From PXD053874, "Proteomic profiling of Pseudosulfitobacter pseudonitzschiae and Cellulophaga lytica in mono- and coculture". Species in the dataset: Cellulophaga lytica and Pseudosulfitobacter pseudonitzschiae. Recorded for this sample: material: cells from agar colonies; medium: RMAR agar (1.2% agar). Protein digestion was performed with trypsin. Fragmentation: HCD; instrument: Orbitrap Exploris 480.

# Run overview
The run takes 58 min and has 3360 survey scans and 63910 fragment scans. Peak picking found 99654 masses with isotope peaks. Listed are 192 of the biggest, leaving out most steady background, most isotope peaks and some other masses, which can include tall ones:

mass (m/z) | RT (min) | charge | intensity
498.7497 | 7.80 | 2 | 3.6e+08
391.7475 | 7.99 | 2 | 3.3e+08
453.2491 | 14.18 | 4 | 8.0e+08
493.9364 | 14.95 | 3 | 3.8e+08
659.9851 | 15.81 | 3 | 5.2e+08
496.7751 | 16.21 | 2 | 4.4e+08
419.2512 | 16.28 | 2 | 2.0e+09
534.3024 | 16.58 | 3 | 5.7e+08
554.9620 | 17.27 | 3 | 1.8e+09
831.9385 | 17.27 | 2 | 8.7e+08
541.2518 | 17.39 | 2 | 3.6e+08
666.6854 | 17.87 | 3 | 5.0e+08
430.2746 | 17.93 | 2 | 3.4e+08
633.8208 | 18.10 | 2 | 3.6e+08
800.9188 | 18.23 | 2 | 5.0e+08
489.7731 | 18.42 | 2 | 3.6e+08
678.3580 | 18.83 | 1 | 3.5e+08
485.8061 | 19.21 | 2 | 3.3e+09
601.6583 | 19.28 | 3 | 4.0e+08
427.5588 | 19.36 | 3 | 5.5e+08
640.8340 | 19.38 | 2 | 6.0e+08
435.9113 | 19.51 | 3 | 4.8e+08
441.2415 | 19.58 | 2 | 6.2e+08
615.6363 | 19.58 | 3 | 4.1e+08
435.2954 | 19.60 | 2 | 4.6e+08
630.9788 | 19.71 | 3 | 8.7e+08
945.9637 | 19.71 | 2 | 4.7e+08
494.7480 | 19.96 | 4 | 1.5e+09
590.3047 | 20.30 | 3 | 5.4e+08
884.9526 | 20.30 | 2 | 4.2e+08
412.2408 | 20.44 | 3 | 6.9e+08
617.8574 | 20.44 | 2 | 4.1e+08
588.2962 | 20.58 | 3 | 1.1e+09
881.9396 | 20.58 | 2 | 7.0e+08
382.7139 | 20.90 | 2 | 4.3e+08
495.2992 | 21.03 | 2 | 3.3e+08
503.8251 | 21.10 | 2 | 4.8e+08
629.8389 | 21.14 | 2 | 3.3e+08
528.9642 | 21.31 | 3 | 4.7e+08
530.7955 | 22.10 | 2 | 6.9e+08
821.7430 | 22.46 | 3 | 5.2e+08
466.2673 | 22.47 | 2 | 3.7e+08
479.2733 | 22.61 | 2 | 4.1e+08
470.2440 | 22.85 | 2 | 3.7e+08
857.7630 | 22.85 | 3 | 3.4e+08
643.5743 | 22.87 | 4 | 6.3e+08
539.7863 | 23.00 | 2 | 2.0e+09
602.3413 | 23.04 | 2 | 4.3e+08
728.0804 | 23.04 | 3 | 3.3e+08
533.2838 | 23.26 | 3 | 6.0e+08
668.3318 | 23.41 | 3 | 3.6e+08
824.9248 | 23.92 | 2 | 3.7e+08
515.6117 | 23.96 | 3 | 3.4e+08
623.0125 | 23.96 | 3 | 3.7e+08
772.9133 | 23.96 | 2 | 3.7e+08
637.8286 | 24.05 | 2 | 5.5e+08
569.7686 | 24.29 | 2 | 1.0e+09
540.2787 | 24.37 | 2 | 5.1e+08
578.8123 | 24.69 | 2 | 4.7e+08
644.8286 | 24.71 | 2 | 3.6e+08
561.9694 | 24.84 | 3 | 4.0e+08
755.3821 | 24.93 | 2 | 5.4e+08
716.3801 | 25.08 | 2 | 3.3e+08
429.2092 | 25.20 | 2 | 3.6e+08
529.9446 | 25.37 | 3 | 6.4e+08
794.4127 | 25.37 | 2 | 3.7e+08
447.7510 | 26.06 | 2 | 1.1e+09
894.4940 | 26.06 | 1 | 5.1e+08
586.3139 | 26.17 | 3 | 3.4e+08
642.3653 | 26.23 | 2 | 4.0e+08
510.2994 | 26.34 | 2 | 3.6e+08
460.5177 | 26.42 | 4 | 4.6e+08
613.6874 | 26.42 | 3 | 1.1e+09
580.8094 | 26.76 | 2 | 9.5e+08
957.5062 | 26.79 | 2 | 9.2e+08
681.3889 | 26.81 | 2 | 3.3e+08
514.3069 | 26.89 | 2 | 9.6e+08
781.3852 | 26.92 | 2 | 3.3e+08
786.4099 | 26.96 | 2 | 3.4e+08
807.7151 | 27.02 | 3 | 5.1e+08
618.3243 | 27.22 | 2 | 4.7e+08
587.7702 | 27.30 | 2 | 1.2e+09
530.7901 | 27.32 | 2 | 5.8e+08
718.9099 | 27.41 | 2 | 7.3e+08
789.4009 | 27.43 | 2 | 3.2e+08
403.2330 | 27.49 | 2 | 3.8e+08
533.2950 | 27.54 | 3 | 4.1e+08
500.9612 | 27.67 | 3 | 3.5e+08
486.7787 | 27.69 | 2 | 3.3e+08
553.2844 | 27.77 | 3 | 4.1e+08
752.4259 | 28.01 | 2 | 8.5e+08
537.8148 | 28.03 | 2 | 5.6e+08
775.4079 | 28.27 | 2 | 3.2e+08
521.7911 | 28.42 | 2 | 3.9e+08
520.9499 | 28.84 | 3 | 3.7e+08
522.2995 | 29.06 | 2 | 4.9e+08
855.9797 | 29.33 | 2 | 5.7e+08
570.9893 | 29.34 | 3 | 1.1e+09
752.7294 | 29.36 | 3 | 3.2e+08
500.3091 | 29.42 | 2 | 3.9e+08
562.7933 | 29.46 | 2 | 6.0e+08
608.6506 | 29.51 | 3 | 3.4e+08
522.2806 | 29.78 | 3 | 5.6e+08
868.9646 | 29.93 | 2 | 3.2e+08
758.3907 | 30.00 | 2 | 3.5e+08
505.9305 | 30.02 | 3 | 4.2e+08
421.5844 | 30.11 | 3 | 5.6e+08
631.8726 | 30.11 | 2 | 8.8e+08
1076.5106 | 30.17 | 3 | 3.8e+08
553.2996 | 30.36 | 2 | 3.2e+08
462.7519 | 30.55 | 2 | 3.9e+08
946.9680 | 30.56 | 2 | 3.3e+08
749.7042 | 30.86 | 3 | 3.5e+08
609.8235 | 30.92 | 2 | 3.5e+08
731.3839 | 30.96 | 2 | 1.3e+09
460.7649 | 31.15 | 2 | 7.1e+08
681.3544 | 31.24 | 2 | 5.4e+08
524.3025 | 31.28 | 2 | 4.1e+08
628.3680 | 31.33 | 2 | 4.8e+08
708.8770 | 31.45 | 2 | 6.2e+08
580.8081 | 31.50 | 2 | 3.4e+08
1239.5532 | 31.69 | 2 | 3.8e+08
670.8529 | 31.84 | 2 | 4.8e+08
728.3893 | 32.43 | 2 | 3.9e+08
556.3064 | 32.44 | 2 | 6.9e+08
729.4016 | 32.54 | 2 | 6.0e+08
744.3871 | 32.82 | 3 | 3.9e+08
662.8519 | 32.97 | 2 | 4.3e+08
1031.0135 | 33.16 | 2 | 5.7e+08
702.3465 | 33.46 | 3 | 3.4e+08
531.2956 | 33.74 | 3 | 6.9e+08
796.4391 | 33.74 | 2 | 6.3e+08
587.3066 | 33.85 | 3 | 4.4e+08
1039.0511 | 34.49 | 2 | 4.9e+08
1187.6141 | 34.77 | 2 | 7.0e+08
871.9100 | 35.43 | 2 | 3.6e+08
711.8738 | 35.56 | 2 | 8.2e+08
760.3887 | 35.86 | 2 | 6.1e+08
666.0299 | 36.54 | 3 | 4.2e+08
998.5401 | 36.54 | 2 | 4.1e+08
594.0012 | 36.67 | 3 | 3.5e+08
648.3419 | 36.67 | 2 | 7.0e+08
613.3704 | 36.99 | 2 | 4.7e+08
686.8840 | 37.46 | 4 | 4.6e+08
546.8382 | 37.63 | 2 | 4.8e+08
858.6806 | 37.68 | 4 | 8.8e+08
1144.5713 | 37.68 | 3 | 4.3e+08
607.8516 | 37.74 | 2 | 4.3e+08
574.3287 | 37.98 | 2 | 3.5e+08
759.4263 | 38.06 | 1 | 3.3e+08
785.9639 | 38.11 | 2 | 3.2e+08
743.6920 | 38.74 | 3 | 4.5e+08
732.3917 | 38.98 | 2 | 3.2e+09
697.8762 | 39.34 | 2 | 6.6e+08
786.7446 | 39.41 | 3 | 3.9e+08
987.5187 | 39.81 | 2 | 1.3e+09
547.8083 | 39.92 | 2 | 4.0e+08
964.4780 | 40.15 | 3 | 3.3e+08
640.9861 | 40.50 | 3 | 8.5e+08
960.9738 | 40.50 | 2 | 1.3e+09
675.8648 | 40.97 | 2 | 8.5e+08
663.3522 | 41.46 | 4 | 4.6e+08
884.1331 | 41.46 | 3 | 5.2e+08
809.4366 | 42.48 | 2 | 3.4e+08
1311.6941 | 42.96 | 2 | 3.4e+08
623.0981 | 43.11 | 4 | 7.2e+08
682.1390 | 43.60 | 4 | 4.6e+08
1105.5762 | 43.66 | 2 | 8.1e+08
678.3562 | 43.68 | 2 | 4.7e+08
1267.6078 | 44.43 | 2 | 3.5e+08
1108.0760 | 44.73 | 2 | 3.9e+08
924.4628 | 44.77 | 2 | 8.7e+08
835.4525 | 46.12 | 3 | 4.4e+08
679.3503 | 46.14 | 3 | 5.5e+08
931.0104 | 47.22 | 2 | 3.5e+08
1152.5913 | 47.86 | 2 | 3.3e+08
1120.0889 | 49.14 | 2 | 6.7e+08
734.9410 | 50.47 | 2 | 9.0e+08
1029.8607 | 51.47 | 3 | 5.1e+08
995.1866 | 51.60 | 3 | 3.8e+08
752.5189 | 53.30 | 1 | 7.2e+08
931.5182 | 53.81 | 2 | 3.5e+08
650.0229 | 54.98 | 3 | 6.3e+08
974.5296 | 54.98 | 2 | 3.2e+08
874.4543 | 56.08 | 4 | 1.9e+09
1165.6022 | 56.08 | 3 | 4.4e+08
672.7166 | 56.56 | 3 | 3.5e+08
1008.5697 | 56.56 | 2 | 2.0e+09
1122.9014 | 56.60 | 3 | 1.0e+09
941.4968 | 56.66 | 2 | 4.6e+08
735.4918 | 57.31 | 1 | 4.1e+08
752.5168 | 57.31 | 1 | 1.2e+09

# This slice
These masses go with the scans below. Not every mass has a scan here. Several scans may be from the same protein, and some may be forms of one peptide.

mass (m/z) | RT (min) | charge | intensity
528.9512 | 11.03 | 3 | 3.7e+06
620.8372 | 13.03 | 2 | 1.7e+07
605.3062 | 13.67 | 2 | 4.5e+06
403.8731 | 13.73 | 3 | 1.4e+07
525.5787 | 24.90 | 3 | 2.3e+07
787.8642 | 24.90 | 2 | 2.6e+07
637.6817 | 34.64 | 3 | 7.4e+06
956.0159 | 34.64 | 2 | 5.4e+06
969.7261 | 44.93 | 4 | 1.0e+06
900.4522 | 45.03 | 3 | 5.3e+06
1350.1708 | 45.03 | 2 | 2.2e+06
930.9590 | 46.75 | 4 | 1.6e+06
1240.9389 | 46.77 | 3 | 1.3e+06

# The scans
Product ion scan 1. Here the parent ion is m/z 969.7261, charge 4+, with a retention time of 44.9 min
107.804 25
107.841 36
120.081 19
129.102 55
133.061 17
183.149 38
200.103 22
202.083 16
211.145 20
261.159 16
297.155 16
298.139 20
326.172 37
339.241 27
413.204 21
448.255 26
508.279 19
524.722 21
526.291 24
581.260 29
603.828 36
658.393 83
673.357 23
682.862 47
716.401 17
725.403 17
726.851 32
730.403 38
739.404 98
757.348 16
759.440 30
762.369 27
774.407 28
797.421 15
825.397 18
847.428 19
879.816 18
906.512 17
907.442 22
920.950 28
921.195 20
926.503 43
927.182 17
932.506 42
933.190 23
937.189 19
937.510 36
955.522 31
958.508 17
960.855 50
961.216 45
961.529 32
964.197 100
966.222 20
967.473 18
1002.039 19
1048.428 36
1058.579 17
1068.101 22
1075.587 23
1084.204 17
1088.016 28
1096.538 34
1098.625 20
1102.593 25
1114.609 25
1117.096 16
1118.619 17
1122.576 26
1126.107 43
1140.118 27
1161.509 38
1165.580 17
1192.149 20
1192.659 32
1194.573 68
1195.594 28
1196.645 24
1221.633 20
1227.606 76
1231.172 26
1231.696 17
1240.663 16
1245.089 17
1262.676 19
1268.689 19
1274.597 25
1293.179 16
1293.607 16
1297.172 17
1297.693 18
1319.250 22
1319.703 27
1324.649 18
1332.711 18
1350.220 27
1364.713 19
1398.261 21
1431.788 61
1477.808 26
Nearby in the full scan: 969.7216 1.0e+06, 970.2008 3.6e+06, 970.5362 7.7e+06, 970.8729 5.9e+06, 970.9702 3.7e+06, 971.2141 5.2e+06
Candidate peptides:
1. AFDRDDVDNLLLSNLNFTYPSVNKEITDEEFNK [60%]
Annotation:
- 120.081: F immonium
- 129.102: y1-H2O
- 261.159: y2
- 524.722: b9^2
- 581.260: b10^2
- 825.397: y14^2
- 1048.428: b9
- 1088.016: y18^2
- 1161.509: b10
- 1245.089: y21^2
- 1274.597: b11

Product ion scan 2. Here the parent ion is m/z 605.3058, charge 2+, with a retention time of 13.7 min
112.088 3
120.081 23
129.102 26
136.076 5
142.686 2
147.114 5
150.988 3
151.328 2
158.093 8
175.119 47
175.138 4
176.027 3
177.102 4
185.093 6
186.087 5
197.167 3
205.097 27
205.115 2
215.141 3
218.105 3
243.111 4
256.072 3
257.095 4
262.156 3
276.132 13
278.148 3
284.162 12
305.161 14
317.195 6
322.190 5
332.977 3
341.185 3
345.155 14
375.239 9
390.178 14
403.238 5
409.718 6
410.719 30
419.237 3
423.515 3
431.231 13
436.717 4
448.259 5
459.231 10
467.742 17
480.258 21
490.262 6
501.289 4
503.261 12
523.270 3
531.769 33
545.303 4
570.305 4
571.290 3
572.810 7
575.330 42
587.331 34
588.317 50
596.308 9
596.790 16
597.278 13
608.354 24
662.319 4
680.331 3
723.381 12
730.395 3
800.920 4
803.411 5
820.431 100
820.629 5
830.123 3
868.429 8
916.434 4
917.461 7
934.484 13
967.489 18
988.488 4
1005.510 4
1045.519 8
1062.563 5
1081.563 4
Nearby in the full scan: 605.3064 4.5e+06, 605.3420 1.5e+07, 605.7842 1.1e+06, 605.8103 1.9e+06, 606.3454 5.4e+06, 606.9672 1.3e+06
Candidate peptides:
1. FGANPDKYAAR [99%]
Annotation:
- 112.088: R-NH3 immonium
- 120.081: F immonium
- 136.076: Y immonium
- 158.093: y1-NH3
- 175.119: y1
- 177.102: a2
- 186.087: internal AN
- 205.097: b2
- 243.111: internal GAN
- 276.132: b3
- 317.195: y3
- 341.185: internal PDK
- 390.178: b4
- 410.719: y7^2
- 459.231: y8-NH3^2
- 467.742: y8^2
- 480.258: y4
- 503.261: y9^2
- 531.769: y10^2
- 596.790: precursor-NH3^2
- 608.354: y5
- 723.381: y6
- 803.411: y7-NH3
- 820.431: y7
- 934.484: y8
- 988.488: y9-NH3
- 1005.510: y9

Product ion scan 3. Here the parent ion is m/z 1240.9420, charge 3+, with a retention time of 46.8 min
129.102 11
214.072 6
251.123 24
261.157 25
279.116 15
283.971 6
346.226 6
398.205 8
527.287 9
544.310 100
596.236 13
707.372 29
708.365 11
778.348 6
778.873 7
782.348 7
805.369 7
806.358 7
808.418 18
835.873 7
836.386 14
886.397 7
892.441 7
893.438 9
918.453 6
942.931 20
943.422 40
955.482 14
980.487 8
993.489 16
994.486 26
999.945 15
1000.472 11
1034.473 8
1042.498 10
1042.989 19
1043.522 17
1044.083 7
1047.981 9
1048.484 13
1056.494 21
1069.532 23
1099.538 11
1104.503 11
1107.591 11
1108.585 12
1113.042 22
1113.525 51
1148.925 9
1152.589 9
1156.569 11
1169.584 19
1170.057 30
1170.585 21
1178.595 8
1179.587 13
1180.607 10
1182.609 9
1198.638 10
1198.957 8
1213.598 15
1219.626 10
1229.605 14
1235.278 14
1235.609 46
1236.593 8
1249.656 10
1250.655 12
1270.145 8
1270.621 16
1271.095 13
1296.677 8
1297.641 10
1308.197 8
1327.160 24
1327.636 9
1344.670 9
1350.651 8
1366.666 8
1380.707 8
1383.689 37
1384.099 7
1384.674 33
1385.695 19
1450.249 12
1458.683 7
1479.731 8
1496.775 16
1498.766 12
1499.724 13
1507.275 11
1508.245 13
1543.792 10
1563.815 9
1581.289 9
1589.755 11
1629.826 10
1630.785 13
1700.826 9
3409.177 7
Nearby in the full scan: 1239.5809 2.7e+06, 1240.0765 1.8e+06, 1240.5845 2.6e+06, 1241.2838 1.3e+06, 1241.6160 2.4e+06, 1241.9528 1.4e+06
Candidate peptides:
1. MFTTDLNKAFDRDDVDNLLLSNLNFTYPSVNK [90%]
Annotation:
- 129.102: y1-H2O
- 251.123: a2
- 261.157: y2
- 279.116: b2
- 398.205: internal PSVN
- 527.287: y5-NH3
- 544.310: y5
- 596.236: b5
- 707.372: y6
- 805.369: b7-H2O
- 808.418: y7
- 835.873: b14^2
- 942.931: b16^2
- 955.482: y8
- 999.945: b17^2
- 1047.981: b18-NH3^2
- 1048.484: b18-NH3^2 M+1
- 1056.494: b18^2
- 1069.532: y9
- 1104.503: b19-NH3^2
- 1113.042: b19^2
- 1169.584: b10
- 1170.585: b10 M+1
- 1182.609: y10
- 1235.278: precursor-NH3^3
- 1235.609: precursor-NH3^3 M+1
- 1296.677: y11
- 1366.666: y12-NH3
- 1383.689: y12
- 1385.695: y24^2
- 1479.731: y13-NH3
- 1496.775: y13

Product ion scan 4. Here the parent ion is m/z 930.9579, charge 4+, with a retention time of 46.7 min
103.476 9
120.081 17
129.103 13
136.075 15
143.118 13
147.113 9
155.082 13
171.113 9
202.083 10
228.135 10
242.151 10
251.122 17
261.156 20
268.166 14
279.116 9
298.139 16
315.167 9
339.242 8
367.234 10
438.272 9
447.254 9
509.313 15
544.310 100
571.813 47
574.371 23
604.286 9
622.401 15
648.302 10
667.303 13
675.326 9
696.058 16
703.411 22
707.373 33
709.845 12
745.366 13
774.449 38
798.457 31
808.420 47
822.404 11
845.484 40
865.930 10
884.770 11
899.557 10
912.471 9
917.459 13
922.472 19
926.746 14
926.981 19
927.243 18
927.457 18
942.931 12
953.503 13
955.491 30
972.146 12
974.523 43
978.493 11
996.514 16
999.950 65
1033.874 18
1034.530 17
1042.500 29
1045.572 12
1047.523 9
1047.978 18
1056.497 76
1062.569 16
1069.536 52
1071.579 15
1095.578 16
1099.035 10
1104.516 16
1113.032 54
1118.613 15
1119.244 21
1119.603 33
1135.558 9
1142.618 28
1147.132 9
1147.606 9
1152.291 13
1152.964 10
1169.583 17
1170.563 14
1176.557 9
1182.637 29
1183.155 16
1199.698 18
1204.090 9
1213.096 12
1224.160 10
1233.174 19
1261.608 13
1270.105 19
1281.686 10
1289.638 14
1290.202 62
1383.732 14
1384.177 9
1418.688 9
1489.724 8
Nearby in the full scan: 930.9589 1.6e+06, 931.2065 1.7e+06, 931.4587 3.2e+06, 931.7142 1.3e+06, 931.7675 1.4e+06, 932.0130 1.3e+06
The same neutral mass as scan 3, at another charge and at about the same time. The peaks in common include scan 3's b18^2, b19^2, y2, y5, y6, y7, y8 and y9.
Candidate peptides:
1. MFTTDLNKAFDRDDVDNLLLSNLNFTYPSVNK [90%]
Annotation:
- 120.081: F immonium
- 129.103: y1-H2O
- 136.075: Y immonium
- 147.113: y1
- 251.122: a2
- 261.156: y2
- 279.116: b2
- 315.167: internal LSN
- 447.254: y4
- 544.310: y5
- 707.373: y6
- 808.420: y7
- 884.770: b23^3
- 942.931: b16^2
- 955.491: y8
- 999.950: b17^2
- 1047.978: b18-NH3^2
- 1056.497: b18^2
- 1069.536: y9
- 1104.516: b19-NH3^2
- 1113.032: b19^2
- 1169.583: b10
- 1204.090: b21-H2O^2
- 1213.096: b21^2
- 1261.608: b22-NH3^2
- 1270.105: b22^2

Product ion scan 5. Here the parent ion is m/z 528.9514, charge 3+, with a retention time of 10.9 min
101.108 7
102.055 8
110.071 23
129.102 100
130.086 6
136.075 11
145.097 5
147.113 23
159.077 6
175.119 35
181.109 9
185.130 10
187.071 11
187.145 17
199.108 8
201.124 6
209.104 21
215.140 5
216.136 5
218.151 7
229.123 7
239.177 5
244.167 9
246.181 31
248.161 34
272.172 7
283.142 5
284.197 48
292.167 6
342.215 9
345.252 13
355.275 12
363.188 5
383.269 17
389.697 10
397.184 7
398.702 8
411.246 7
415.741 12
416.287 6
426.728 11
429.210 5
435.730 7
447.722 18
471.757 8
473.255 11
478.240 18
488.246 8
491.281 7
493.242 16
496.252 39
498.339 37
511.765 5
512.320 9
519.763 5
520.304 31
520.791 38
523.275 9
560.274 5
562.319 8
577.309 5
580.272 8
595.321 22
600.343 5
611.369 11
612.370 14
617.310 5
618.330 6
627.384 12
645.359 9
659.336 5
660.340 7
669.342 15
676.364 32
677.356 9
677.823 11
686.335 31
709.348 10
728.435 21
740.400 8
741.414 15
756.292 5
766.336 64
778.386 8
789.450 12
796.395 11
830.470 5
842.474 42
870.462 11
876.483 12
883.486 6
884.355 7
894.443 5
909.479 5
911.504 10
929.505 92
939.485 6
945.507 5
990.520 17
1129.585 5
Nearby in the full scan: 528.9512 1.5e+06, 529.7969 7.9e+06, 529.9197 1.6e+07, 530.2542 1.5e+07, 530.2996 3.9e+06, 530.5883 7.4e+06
Candidate peptides:
1. HATSVVNSLNAKDTK [99%]
Annotation:
- 101.108: K immonium
- 110.071: H immonium
- 129.102: y1-H2O
- 130.086: y1-NH3
- 147.113: y1
- 181.109: a2
- 209.104: b2
- 248.161: y2
- 363.188: y3
- 389.697: b8-H2O^2
- 397.184: b4
- 398.702: b8^2
- 429.210: internal NSLN
- 478.240: b5-H2O
- 491.281: y4
- 496.252: b5
- 523.275: precursor-NH3^3
- 562.319: y5
- 577.309: b6-H2O
- 595.321: b6
- 659.336: y6-NH3
- 660.340: b13-H2O^2
- 669.342: b13^2
- 676.364: y6
- 778.386: b8-H2O
- 789.450: y7
- 796.395: b8
- 876.483: y8
- 909.479: b9
- 990.520: y9
Probable co-eluting peptide: KSNTEPIIR (2+, m/z 529.31): y1 175.119, b2 216.136, y4 498.339, y5 627.384, y6 728.435, y7 842.474, b8 883.486, y8 929.505

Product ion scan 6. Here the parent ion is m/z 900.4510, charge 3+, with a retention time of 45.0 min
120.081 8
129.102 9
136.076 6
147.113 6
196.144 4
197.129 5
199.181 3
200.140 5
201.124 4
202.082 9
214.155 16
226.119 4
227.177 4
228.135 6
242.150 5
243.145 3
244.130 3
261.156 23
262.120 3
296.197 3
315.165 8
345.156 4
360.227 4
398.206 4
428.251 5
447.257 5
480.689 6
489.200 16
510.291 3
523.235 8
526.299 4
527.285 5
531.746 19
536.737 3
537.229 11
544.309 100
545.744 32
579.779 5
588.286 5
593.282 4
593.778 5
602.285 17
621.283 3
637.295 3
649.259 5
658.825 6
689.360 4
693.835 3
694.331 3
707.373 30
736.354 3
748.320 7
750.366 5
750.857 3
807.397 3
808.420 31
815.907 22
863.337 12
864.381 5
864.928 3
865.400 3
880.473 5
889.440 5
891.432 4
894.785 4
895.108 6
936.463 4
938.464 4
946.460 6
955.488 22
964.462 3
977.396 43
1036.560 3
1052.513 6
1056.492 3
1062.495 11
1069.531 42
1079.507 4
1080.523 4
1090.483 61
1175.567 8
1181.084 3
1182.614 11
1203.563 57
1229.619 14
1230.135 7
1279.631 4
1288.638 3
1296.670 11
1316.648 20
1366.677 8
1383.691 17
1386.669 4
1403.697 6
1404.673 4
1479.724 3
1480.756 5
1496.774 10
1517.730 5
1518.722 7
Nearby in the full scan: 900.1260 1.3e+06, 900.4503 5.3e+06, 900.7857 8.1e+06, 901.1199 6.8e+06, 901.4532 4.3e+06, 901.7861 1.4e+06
Compared with scan 4, the neutral mass is about 1021.47 Da lighter. Shared peaks include scan 4's y1, y2, y4, y5, y6, y7, y8 and y9. Shifted by that mass, divided by the ion's charge: that scan's b19^2 to 602.285 (b10^2 here).
Candidate peptides:
1. FDRDDVDNLLLSNLNFTYPSVNK [99%]
Annotation:
- 120.081: F immonium
- 129.102: y1-H2O
- 136.076: Y immonium
- 147.113: y1
- 199.181: internal LL-CO
- 200.140: internal NL-CO
- 201.124: internal LS
- 202.082: internal SN
- 227.177: internal LL
- 228.135: internal NL
- 243.145: y2-H2O
- 244.130: y2-NH3
- 261.156: y2
- 262.120: internal NF
- 315.165: internal LSN
- 360.227: y3
- 398.206: internal PSVN
- 428.251: internal LLSN
- 447.257: y4
- 480.689: b8-NH3^2
- 489.200: b8^2
- 526.299: y5-H2O
- 527.285: y5-NH3
- 536.737: b9-H2O^2
- 537.229: b9-NH3^2
- 544.309: y5
- 545.744: b9^2
- 593.282: b10-H2O^2
- 593.778: b10-NH3^2
- 602.285: b10^2
- 649.259: b5
- 658.825: b11^2
- 689.360: y6-H2O
- 693.835: b12-NH3^2
- 694.331: b12-NH3^2 M+1
- 707.373: y6
- 748.320: b6
- 750.366: b13-H2O^2
- 750.857: b13-NH3^2
- 807.397: b14-NH3^2
- 808.420: y7
- 815.907: b14^2
- 938.464: y8-NH3
- 946.460: b16^2
- 955.488: y8
- 977.396: b8
- 1052.513: y9-NH3
- 1069.531: y9
- 1090.483: b9
- 1175.567: a10
- 1182.614: y10
- 1203.563: b10
- 1279.631: y11-NH3
- 1296.670: y11
- 1316.648: b11
- 1383.691: y12
- 1496.774: y13
- 1517.730: b13
- 1518.722: b13 M+1

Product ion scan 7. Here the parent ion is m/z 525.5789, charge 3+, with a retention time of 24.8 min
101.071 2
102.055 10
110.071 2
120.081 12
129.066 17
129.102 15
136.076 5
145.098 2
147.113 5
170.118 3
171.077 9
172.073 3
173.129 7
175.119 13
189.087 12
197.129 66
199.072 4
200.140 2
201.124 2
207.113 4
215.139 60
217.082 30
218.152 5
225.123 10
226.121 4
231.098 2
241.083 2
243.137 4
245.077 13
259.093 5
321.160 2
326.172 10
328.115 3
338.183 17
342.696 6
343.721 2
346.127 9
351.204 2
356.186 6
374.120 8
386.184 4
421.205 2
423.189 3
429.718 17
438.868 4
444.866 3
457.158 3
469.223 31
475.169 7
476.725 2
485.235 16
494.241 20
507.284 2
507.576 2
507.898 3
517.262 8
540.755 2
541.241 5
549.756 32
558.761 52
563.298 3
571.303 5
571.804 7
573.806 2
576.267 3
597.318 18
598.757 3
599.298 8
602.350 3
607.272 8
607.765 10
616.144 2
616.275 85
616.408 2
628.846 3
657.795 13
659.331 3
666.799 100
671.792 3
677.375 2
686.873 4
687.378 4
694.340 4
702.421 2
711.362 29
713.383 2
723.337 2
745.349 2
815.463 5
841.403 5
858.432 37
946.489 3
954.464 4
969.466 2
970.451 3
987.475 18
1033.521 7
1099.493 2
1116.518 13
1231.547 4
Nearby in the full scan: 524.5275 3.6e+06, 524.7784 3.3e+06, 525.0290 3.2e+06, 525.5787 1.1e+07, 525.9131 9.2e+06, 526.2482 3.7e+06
Candidate peptides:
1. EITDEEFNKMYR [99%]
Annotation:
- 102.055: a1
- 120.081: F immonium
- 136.076: Y immonium
- 175.119: y1
- 189.087: internal TD-CO
- 199.072: internal TD-H2O
- 215.139: a2
- 217.082: internal TD
- 225.123: b2-H2O
- 231.098: internal EE-CO
- 241.083: internal EE-H2O
- 243.137: b2
- 245.077: internal DE
- 259.093: internal EE
- 321.160: y2-NH3
- 326.172: b3-H2O
- 328.115: internal TDE-H2O
- 338.183: y2
- 346.127: internal TDE
- 356.186: y5^2
- 374.120: internal DEE
- 421.205: y6-NH3^2
- 429.718: y6^2
- 444.866: y10^3
- 469.223: y3
- 475.169: internal TDEE
- 485.235: y7-H2O^2
- 494.241: y7^2
- 549.756: y8-H2O^2
- 558.761: y8^2
- 597.318: y4
- 607.272: y9-H2O^2
- 607.765: y9-NH3^2
- 616.275: y9^2
- 657.795: y10-H2O^2
- 666.799: y10^2
- 694.340: y5-NH3
- 711.362: y5
- 723.337: y11^2
- 841.403: y6-NH3
- 858.432: y6
- 969.466: y7-H2O
- 970.451: y7-NH3
- 987.475: y7
- 1099.493: y8-NH3
- 1116.518: y8
- 1231.547: y9
Probable co-eluting peptide: TFHVGGIAGNISEDNKLEAK (4+, m/z 525.78): y1 147.113, y2 218.152, b3 386.184, b6 599.298, y6 702.421, y8 946.489, y9 1033.521

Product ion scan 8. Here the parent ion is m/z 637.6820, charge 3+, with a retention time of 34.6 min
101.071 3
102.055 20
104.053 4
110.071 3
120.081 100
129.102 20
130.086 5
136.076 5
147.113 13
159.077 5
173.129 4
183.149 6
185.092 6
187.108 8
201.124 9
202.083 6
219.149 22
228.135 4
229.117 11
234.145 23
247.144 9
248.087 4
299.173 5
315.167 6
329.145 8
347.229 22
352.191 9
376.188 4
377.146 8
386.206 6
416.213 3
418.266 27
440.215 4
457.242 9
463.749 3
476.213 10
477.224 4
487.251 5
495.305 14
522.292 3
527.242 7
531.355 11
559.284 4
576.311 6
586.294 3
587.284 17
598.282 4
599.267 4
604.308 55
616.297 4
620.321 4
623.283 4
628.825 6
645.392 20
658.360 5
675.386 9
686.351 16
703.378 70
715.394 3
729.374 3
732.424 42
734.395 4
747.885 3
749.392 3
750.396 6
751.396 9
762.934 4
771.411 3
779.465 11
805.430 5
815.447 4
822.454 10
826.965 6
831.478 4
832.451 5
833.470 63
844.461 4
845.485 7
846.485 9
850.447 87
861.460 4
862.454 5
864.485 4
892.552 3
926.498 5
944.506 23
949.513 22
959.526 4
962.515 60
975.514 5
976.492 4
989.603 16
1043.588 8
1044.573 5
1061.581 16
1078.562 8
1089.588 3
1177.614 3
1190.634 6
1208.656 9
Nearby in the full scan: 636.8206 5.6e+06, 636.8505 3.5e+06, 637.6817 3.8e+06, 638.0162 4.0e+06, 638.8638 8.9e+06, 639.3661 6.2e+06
Candidate peptides:
1. KVDNFVFVETSNLALSK [99%]
Annotation:
- 102.055: E immonium
- 120.081: F immonium
- 129.102: y1-H2O
- 130.086: y1-NH3
- 147.113: y1
- 201.124: y4-NH3^2
- 202.083: internal SN
- 219.149: internal FV-CO
- 228.135: internal NL
- 229.117: internal VE
- 234.145: y2
- 247.144: internal FV
- 299.173: internal NLA
- 315.167: internal SNL
- 329.145: internal VDN
- 347.229: y3
- 352.191: b6^2
- 376.188: internal FVE
- 377.146: internal DNF
- 386.206: internal SNLA
- 416.213: internal TSNL
- 418.266: y4
- 440.215: b4-NH3
- 457.242: b4
- 476.213: internal VDNF
- 522.292: y10-H2O^2
- 531.355: y5
- 576.311: a5
- 586.294: b5-H2O
- 587.284: b5-NH3
- 604.308: b5
- 645.392: y6
- 675.386: a6
- 686.351: b6-NH3
- 703.378: b6
- 715.394: y7-NH3
- 732.424: y7
- 822.454: a7
- 833.470: y8
- 850.447: b7
- 944.506: y9-H2O
- 949.513: b8
- 962.515: y9
- 1061.581: y10
- 1078.562: b9
- 1190.634: y11-H2O
- 1208.656: y11

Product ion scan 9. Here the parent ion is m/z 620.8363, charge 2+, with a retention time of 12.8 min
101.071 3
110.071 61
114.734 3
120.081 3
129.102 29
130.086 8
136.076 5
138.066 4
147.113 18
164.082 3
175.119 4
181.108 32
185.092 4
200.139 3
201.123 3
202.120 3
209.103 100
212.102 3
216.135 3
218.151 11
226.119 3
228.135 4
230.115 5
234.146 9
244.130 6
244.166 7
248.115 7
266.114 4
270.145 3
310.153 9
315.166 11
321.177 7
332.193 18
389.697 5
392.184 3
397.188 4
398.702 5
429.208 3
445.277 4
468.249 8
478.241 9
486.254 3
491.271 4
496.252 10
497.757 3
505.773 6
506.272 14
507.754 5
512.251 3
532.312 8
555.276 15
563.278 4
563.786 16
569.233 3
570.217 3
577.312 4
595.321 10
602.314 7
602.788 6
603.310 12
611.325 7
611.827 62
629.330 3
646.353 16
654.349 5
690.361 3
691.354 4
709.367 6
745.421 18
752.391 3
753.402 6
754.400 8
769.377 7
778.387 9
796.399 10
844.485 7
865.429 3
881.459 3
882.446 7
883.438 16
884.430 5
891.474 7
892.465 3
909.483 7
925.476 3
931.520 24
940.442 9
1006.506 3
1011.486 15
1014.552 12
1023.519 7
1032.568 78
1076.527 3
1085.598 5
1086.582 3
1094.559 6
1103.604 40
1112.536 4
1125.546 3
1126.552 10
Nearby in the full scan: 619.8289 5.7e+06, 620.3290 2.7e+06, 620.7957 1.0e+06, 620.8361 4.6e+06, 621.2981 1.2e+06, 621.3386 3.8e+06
Against scan 5, the neutral mass is about 344.17 Da lighter. Recurring here: scan 5's b2, b4, b5, b6, b8, b8^2, b9 and y1. Moved by the same mass: scan 5's y5 to 218.151 (y2 here), y6 to 332.193 (y3 here), y7 to 445.277 (y4 here), y8 to 532.312 (y5 here), y9 to 646.353 (y6 here).
Candidate peptides:
1. HATSVVNSLNAK [99%]
Annotation:
- 110.071: H immonium
- 129.102: y1-H2O
- 130.086: y1-NH3
- 147.113: y1
- 181.108: a2
- 200.139: y2-H2O
- 201.123: y2-NH3
- 209.103: b2
- 218.151: y2
- 228.135: internal LN
- 310.153: b3
- 315.166: y3-NH3
- 332.193: y3
- 389.697: b8-H2O^2
- 397.188: b4
- 398.702: b8^2
- 429.208: internal NSLN
- 445.277: y4
- 478.241: b5-H2O
- 496.252: b5
- 532.312: y5
- 577.312: b6-H2O
- 595.321: b6
- 611.827: precursor-H2O^2
- 629.330: y6-NH3
- 646.353: y6
- 691.354: b7-H2O
- 709.367: b7
- 745.421: y7
- 778.387: b8-H2O
- 796.399: b8
- 844.485: y8
- 891.474: b9-H2O
- 909.483: b9
- 931.520: y9
- 1006.506: b10-NH3
- 1014.552: y10-H2O
- 1023.519: b10
- 1032.568: y10
- 1085.598: y11-H2O
- 1086.582: y11-NH3
- 1094.559: b11
- 1103.604: y11
Probable co-eluting peptide: QTAGNDVSFSSK (2+, m/z 620.79): b2 230.115, y2 234.146, y3 321.177, y4 468.249, y5 555.276, y6 654.349, y7 769.377, y9 940.442

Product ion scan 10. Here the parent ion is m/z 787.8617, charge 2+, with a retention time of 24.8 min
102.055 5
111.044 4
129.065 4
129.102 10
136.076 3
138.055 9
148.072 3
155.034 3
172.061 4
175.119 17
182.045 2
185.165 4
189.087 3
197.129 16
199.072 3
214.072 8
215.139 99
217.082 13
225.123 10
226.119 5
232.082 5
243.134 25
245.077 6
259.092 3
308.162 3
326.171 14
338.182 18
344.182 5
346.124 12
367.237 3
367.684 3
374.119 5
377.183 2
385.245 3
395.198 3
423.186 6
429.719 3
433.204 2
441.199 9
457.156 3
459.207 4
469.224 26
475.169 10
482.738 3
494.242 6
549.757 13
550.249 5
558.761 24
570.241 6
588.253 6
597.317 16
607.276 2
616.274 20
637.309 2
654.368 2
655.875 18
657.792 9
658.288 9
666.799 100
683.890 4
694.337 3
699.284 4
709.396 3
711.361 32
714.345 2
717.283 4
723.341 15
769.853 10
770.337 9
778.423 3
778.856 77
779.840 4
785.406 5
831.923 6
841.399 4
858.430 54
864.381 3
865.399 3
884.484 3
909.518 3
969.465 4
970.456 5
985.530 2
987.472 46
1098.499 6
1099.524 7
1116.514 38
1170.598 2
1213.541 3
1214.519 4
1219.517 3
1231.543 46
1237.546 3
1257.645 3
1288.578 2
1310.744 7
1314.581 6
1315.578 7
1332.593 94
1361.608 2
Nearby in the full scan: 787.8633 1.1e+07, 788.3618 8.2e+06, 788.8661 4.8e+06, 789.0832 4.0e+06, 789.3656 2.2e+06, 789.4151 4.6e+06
The same neutral mass as scan 7, at another charge and at about the same time. Recurring here: scan 7's y7, y7^2, y8, y8^2, y9, y9^2, y10^2 and y11^2.
Candidate peptides:
1. EITDEEFNKMYR [99%]
Annotation:
- 102.055: a1
- 136.076: Y immonium
- 175.119: y1
- 189.087: internal TD-CO
- 199.072: internal TD-H2O
- 215.139: a2
- 217.082: internal TD
- 225.123: b2-H2O
- 243.134: b2
- 245.077: internal DE
- 259.092: internal EE
- 326.171: b3-H2O
- 338.182: y2
- 344.182: b3
- 346.124: internal TDE
- 374.119: internal DEE
- 429.719: y6^2
- 441.199: b4-H2O
- 459.207: b4
- 469.224: y3
- 475.169: internal TDEE
- 494.242: y7^2
- 549.757: y8-H2O^2
- 550.249: y8-NH3^2
- 558.761: y8^2
- 570.241: b5-H2O
- 588.253: b5
- 597.317: y4
- 616.274: y9^2
- 657.792: y10-H2O^2
- 658.288: y10-NH3^2
- 666.799: y10^2
- 694.337: y5-NH3
- 699.284: b6-H2O
- 711.361: y5
- 723.341: y11^2
- 778.856: precursor-H2O^2
- 841.399: y6-NH3
- 858.430: y6
- 969.465: y7-H2O
- 987.472: y7
- 1098.499: y8-H2O
- 1116.514: y8
- 1213.541: y9-H2O
- 1214.519: y9-NH3
- 1231.543: y9
- 1237.546: b10
- 1314.581: y10-H2O
- 1315.578: y10-H2O M+1
- 1332.593: y10
Probable co-eluting peptide: QVHGSQPMVAASANTVMTHIQR (3+, m/z 788.40): b6 637.309, y5 654.368, y6 785.406, b8 865.399, y8 985.530, y10 1170.598, y11 1257.645

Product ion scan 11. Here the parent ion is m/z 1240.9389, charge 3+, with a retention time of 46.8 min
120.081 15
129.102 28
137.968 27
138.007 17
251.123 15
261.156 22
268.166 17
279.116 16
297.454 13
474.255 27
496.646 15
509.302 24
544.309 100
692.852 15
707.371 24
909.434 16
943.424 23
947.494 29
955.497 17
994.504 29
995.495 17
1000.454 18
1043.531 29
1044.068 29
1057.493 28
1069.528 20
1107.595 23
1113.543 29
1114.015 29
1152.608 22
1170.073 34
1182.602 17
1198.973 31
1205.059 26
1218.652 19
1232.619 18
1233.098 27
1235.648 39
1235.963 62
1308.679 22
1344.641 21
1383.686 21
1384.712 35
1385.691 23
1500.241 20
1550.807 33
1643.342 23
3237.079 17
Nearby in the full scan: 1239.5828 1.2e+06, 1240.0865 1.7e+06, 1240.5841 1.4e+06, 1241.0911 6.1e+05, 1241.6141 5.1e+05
Same neutral mass as scan 4, in a different charge state and at about the same time. Shared peaks include that scan's b2, y2, y5, y6, y8 and y9.
Candidate peptides:
1. MFTTDLNKAFDRDDVDNLLLSNLNFTYPSVNK [90%]
Annotation:
- 120.081: F immonium
- 129.102: y1-H2O
- 251.123: a2
- 261.156: y2
- 279.116: b2
- 544.309: y5
- 707.371: y6
- 955.497: y8
- 1069.528: y9
- 1182.602: y10
- 1383.686: y12
- 1385.691: y24^2

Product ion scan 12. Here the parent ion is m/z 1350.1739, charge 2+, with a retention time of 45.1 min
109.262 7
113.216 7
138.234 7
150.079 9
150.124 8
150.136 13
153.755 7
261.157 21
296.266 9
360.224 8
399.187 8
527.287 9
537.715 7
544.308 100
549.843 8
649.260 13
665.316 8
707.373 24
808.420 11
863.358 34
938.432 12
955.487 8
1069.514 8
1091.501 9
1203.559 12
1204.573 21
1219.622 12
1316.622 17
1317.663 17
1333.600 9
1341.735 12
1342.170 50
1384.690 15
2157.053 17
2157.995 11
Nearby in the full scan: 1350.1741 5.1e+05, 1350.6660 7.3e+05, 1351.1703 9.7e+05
The same neutral mass as scan 6, in a different charge state and at about the same time. The peaks in common include scan 6's b11, y2, y3, y5, y6, y7, y8 and y9.
Candidate peptides:
1. FDRDDVDNLLLSNLNFTYPSVNK [99%]
Annotation:
- 261.157: y2
- 360.224: y3
- 527.287: y5-NH3
- 544.308: y5
- 649.260: b5
- 707.373: y6
- 808.420: y7
- 863.358: b7
- 955.487: y8
- 1069.514: y9
- 1203.559: b10
- 1316.622: b11

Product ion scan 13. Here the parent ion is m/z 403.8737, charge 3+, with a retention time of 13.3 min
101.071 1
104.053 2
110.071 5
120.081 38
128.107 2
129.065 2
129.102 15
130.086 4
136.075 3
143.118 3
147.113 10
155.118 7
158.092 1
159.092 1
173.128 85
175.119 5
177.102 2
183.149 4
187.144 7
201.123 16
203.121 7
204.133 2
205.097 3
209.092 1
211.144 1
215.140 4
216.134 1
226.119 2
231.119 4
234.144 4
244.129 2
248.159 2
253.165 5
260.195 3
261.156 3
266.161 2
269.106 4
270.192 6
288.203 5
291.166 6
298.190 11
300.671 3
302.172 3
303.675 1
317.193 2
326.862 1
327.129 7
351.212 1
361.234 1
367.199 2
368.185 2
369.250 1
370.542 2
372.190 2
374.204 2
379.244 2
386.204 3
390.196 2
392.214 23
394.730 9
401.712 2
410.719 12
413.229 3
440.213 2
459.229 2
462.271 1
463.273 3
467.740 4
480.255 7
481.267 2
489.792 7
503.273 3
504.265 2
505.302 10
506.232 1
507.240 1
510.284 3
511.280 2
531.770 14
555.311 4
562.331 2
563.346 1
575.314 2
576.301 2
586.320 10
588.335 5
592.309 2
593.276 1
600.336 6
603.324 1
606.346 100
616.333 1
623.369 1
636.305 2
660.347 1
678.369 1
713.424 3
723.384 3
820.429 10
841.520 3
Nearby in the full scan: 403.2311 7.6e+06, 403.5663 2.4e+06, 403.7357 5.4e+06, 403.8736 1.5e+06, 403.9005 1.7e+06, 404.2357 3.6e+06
Same neutral mass as scan 2, in a different charge state and at about the same time. The peaks in common include scan 2's y1, y3, y4, y6, y7, y7^2, y8^2 and y10^2.
Candidate peptides:
1. FGANPDKYAAR [99%]
Annotation:
- 120.081: F immonium
- 136.075: Y immonium
- 158.092: y1-NH3
- 175.119: y1
- 177.102: a2
- 205.097: b2
- 317.193: y3
- 401.712: y7-H2O^2
- 410.719: y7^2
- 459.229: y8-NH3^2
- 467.740: y8^2
- 480.255: y4
- 531.770: y10^2
- 723.384: y6
- 820.429: y7
Probable co-eluting peptide: SITITGSK (2+, m/z 403.74): y1 147.113, b2 201.123, y2 234.144, y3 291.166, b3 302.172, y4 392.214, y6 606.346

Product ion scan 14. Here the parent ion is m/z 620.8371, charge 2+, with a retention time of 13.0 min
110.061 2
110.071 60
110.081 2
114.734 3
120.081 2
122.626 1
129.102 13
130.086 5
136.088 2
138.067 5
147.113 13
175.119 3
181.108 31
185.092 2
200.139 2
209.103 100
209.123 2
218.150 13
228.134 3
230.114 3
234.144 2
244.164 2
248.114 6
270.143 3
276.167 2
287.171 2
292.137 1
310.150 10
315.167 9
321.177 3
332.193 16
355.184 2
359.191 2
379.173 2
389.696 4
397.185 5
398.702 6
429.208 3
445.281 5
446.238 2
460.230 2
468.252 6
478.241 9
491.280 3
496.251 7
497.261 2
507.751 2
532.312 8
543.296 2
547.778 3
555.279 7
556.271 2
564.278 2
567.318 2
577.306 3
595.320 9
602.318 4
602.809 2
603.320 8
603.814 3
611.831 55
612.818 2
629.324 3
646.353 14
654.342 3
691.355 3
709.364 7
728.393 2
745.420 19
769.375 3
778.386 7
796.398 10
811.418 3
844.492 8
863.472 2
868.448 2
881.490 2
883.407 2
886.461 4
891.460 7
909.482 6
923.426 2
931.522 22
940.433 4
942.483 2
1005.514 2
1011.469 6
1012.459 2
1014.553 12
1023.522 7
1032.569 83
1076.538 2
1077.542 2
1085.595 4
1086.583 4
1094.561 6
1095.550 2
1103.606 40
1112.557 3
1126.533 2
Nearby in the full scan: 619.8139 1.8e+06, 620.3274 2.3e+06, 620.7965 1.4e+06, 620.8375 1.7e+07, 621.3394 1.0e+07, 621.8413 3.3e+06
The same precursor as scan 9 and at about the same time. The peaks in common include scan 9's y4, y5, y6, y7, y8, y9, y10 and y11.
Candidate peptides:
1. HATSVVNSLNAK [99%]
Annotation:
- 110.071: H immonium
- 129.102: y1-H2O
- 130.086: y1-NH3
- 147.113: y1
- 181.108: a2
- 200.139: y2-H2O
- 209.103: b2
- 218.150: y2
- 228.134: internal LN
- 310.150: b3
- 315.167: y3-NH3
- 332.193: y3
- 355.184: b7^2
- 359.191: internal ATSV
- 379.173: b4-H2O
- 389.696: b8-H2O^2
- 397.185: b4
- 398.702: b8^2
- 429.208: internal NSLN
- 445.281: y4
- 446.238: b9-H2O^2
- 478.241: b5-H2O
- 496.251: b5
- 532.312: y5
- 547.778: b11^2
- 577.306: b6-H2O
- 595.320: b6
- 611.831: precursor-H2O^2
- 629.324: y6-NH3
- 646.353: y6
- 691.355: b7-H2O
- 709.364: b7
- 728.393: y7-NH3
- 745.420: y7
- 778.386: b8-H2O
- 796.398: b8
- 844.492: y8
- 881.490: a9
- 909.482: b9
- 931.522: y9
- 1005.514: b10-H2O
- 1014.553: y10-H2O
- 1023.522: b10
- 1032.569: y10
- 1077.542: b11-NH3
- 1085.595: y11-H2O
- 1086.583: y11-NH3
- 1094.561: b11
- 1103.606: y11
Probable co-eluting peptide: QTAGNDVSFSSK (2+, m/z 620.79): b2 230.114, y2 234.144, y3 321.177, y5 555.279, y6 654.342, y7 769.375, y9 940.433, y10 1011.469

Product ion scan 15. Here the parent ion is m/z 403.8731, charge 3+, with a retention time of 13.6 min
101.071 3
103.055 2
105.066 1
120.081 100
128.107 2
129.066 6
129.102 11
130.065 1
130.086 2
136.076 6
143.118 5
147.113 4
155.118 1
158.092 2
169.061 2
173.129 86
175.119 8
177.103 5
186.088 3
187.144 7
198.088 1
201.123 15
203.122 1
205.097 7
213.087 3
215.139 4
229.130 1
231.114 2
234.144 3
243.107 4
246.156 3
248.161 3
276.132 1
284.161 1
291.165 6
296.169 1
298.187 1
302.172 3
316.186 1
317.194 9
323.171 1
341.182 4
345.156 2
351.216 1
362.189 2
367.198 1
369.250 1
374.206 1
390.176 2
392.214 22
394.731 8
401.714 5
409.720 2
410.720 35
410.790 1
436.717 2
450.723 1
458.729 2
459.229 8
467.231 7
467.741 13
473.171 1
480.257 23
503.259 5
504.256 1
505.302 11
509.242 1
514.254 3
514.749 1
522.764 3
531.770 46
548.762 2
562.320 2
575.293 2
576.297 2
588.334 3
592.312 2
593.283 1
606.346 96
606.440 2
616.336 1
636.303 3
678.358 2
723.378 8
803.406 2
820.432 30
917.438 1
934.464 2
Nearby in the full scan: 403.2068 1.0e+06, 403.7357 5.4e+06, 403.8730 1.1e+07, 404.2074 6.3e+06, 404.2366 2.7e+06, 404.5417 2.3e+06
The same neutral mass as scan 2, in a different charge state and at about the same time. The peaks in common include scan 2's y3, y4, y6, y7, y7^2, y8^2, y9^2 and y10^2.
Candidate peptides:
1. FGANPDKYAAR [99%]
Annotation:
- 101.071: internal GA-CO
- 120.081: F immonium
- 129.066: internal GA
- 136.076: Y immonium
- 158.092: y1-NH3
- 175.119: y1
- 177.103: a2
- 186.088: internal AN
- 205.097: b2
- 213.087: internal PD
- 229.130: y2-NH3
- 243.107: internal GAN
- 246.156: y2
- 276.132: b3
- 296.169: y5-NH3^2
- 317.194: y3
- 341.182: internal PDK
- 362.189: y6^2
- 390.176: b4
- 401.714: y7-H2O^2
- 410.720: y7^2
- 459.229: y8-NH3^2
- 467.741: y8^2
- 480.257: y4
- 503.259: y9^2
- 509.242: b10-H2O^2
- 522.764: y10-H2O^2
- 531.770: y10^2
- 723.378: y6
- 803.406: y7-NH3
- 820.432: y7
Probable co-eluting peptide: SITITGSK (2+, m/z 403.74): y1 147.113, b2 201.123, y2 234.144, y3 291.165, b3 302.172, y4 392.214, y6 606.346

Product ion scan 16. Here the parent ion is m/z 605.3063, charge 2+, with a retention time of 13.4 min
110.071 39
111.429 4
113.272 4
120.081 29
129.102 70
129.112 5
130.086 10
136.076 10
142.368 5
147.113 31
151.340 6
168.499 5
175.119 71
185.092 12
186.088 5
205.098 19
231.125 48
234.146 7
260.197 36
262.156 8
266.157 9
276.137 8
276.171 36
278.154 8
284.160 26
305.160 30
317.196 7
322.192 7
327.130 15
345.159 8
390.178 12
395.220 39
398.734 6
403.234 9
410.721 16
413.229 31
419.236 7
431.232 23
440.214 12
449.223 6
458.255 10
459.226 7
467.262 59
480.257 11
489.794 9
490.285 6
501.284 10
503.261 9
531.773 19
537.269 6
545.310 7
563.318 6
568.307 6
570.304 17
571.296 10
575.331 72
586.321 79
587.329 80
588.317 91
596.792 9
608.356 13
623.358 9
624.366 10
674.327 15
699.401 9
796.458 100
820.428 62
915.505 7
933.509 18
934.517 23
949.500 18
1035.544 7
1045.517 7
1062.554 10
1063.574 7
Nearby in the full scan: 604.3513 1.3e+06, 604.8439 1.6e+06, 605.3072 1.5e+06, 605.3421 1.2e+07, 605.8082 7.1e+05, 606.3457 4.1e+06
Same neutral mass as scan 15, at another charge and at about the same time. Recurring here: scan 15's b4, y1, y3, y4, y7, y7^2, y9^2 and y10^2.
Candidate peptides:
1. FGANPDKYAAR [99%]
Annotation:
- 120.081: F immonium
- 136.076: Y immonium
- 175.119: y1
- 205.098: b2
- 276.137: b3
- 317.196: y3
- 327.130: internal NPD
- 390.178: b4
- 410.721: y7^2
- 459.226: y8-NH3^2
- 480.257: y4
- 503.261: y9^2
- 531.773: y10^2
- 596.792: precursor-NH3^2
- 608.356: y5
- 820.428: y7
- 1045.517: y10-NH3
- 1062.554: y10

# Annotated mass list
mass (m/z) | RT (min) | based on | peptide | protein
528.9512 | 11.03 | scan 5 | HATSVVNSLNAKDTK | Peptidoglycan-binding lysin domain protein (F0RH21)
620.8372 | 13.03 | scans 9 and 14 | HATSVVNSLNAK | Peptidoglycan-binding lysin domain protein (F0RH21)
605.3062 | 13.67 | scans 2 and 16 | FGANPDKYAAR | Peptidoglycan-binding lysin domain protein (F0RH21)
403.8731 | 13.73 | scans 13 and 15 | FGANPDKYAAR | Peptidoglycan-binding lysin domain protein (F0RH21)
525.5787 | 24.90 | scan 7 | EITDEEFNKMYR | Peptidoglycan-binding lysin domain protein (F0RH21)
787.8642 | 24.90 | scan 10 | EITDEEFNKMYR | Peptidoglycan-binding lysin domain protein (F0RH21)
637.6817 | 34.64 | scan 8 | KVDNFVFVETSNLALSK | Peptidoglycan-binding lysin domain protein (F0RH21)
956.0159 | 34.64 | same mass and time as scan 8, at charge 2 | KVDNFVFVETSNLALSK | Peptidoglycan-binding lysin domain protein (F0RH21)
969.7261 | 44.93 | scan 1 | AFDRDDVDNLLLSNLNFTYPSVNKEITDEEFNK (uncertain) | Peptidoglycan-binding lysin domain protein (F0RH21), if the peptide is right
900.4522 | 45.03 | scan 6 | FDRDDVDNLLLSNLNFTYPSVNK | Peptidoglycan-binding lysin domain protein (F0RH21)
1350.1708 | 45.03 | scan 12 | FDRDDVDNLLLSNLNFTYPSVNK | Peptidoglycan-binding lysin domain protein (F0RH21)
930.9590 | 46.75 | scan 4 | MFTTDLNKAFDRDDVDNLLLSNLNFTYPSVNK | Peptidoglycan-binding lysin domain protein (F0RH21)
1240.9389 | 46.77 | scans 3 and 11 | MFTTDLNKAFDRDDVDNLLLSNLNFTYPSVNK | Peptidoglycan-binding lysin domain protein (F0RH21)

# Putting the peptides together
- Scans 2, 3, 4, 5, 6, 7, 8, 9, 10, 11, 12, 13, 14, 15 and 16: 7 peptides of Peptidoglycan-binding lysin domain protein (Celly_0224, F0RH21). These scans cover residues 646-677, 680-723 and 726-736 of its 806 residues. Scan 1 may belong here too.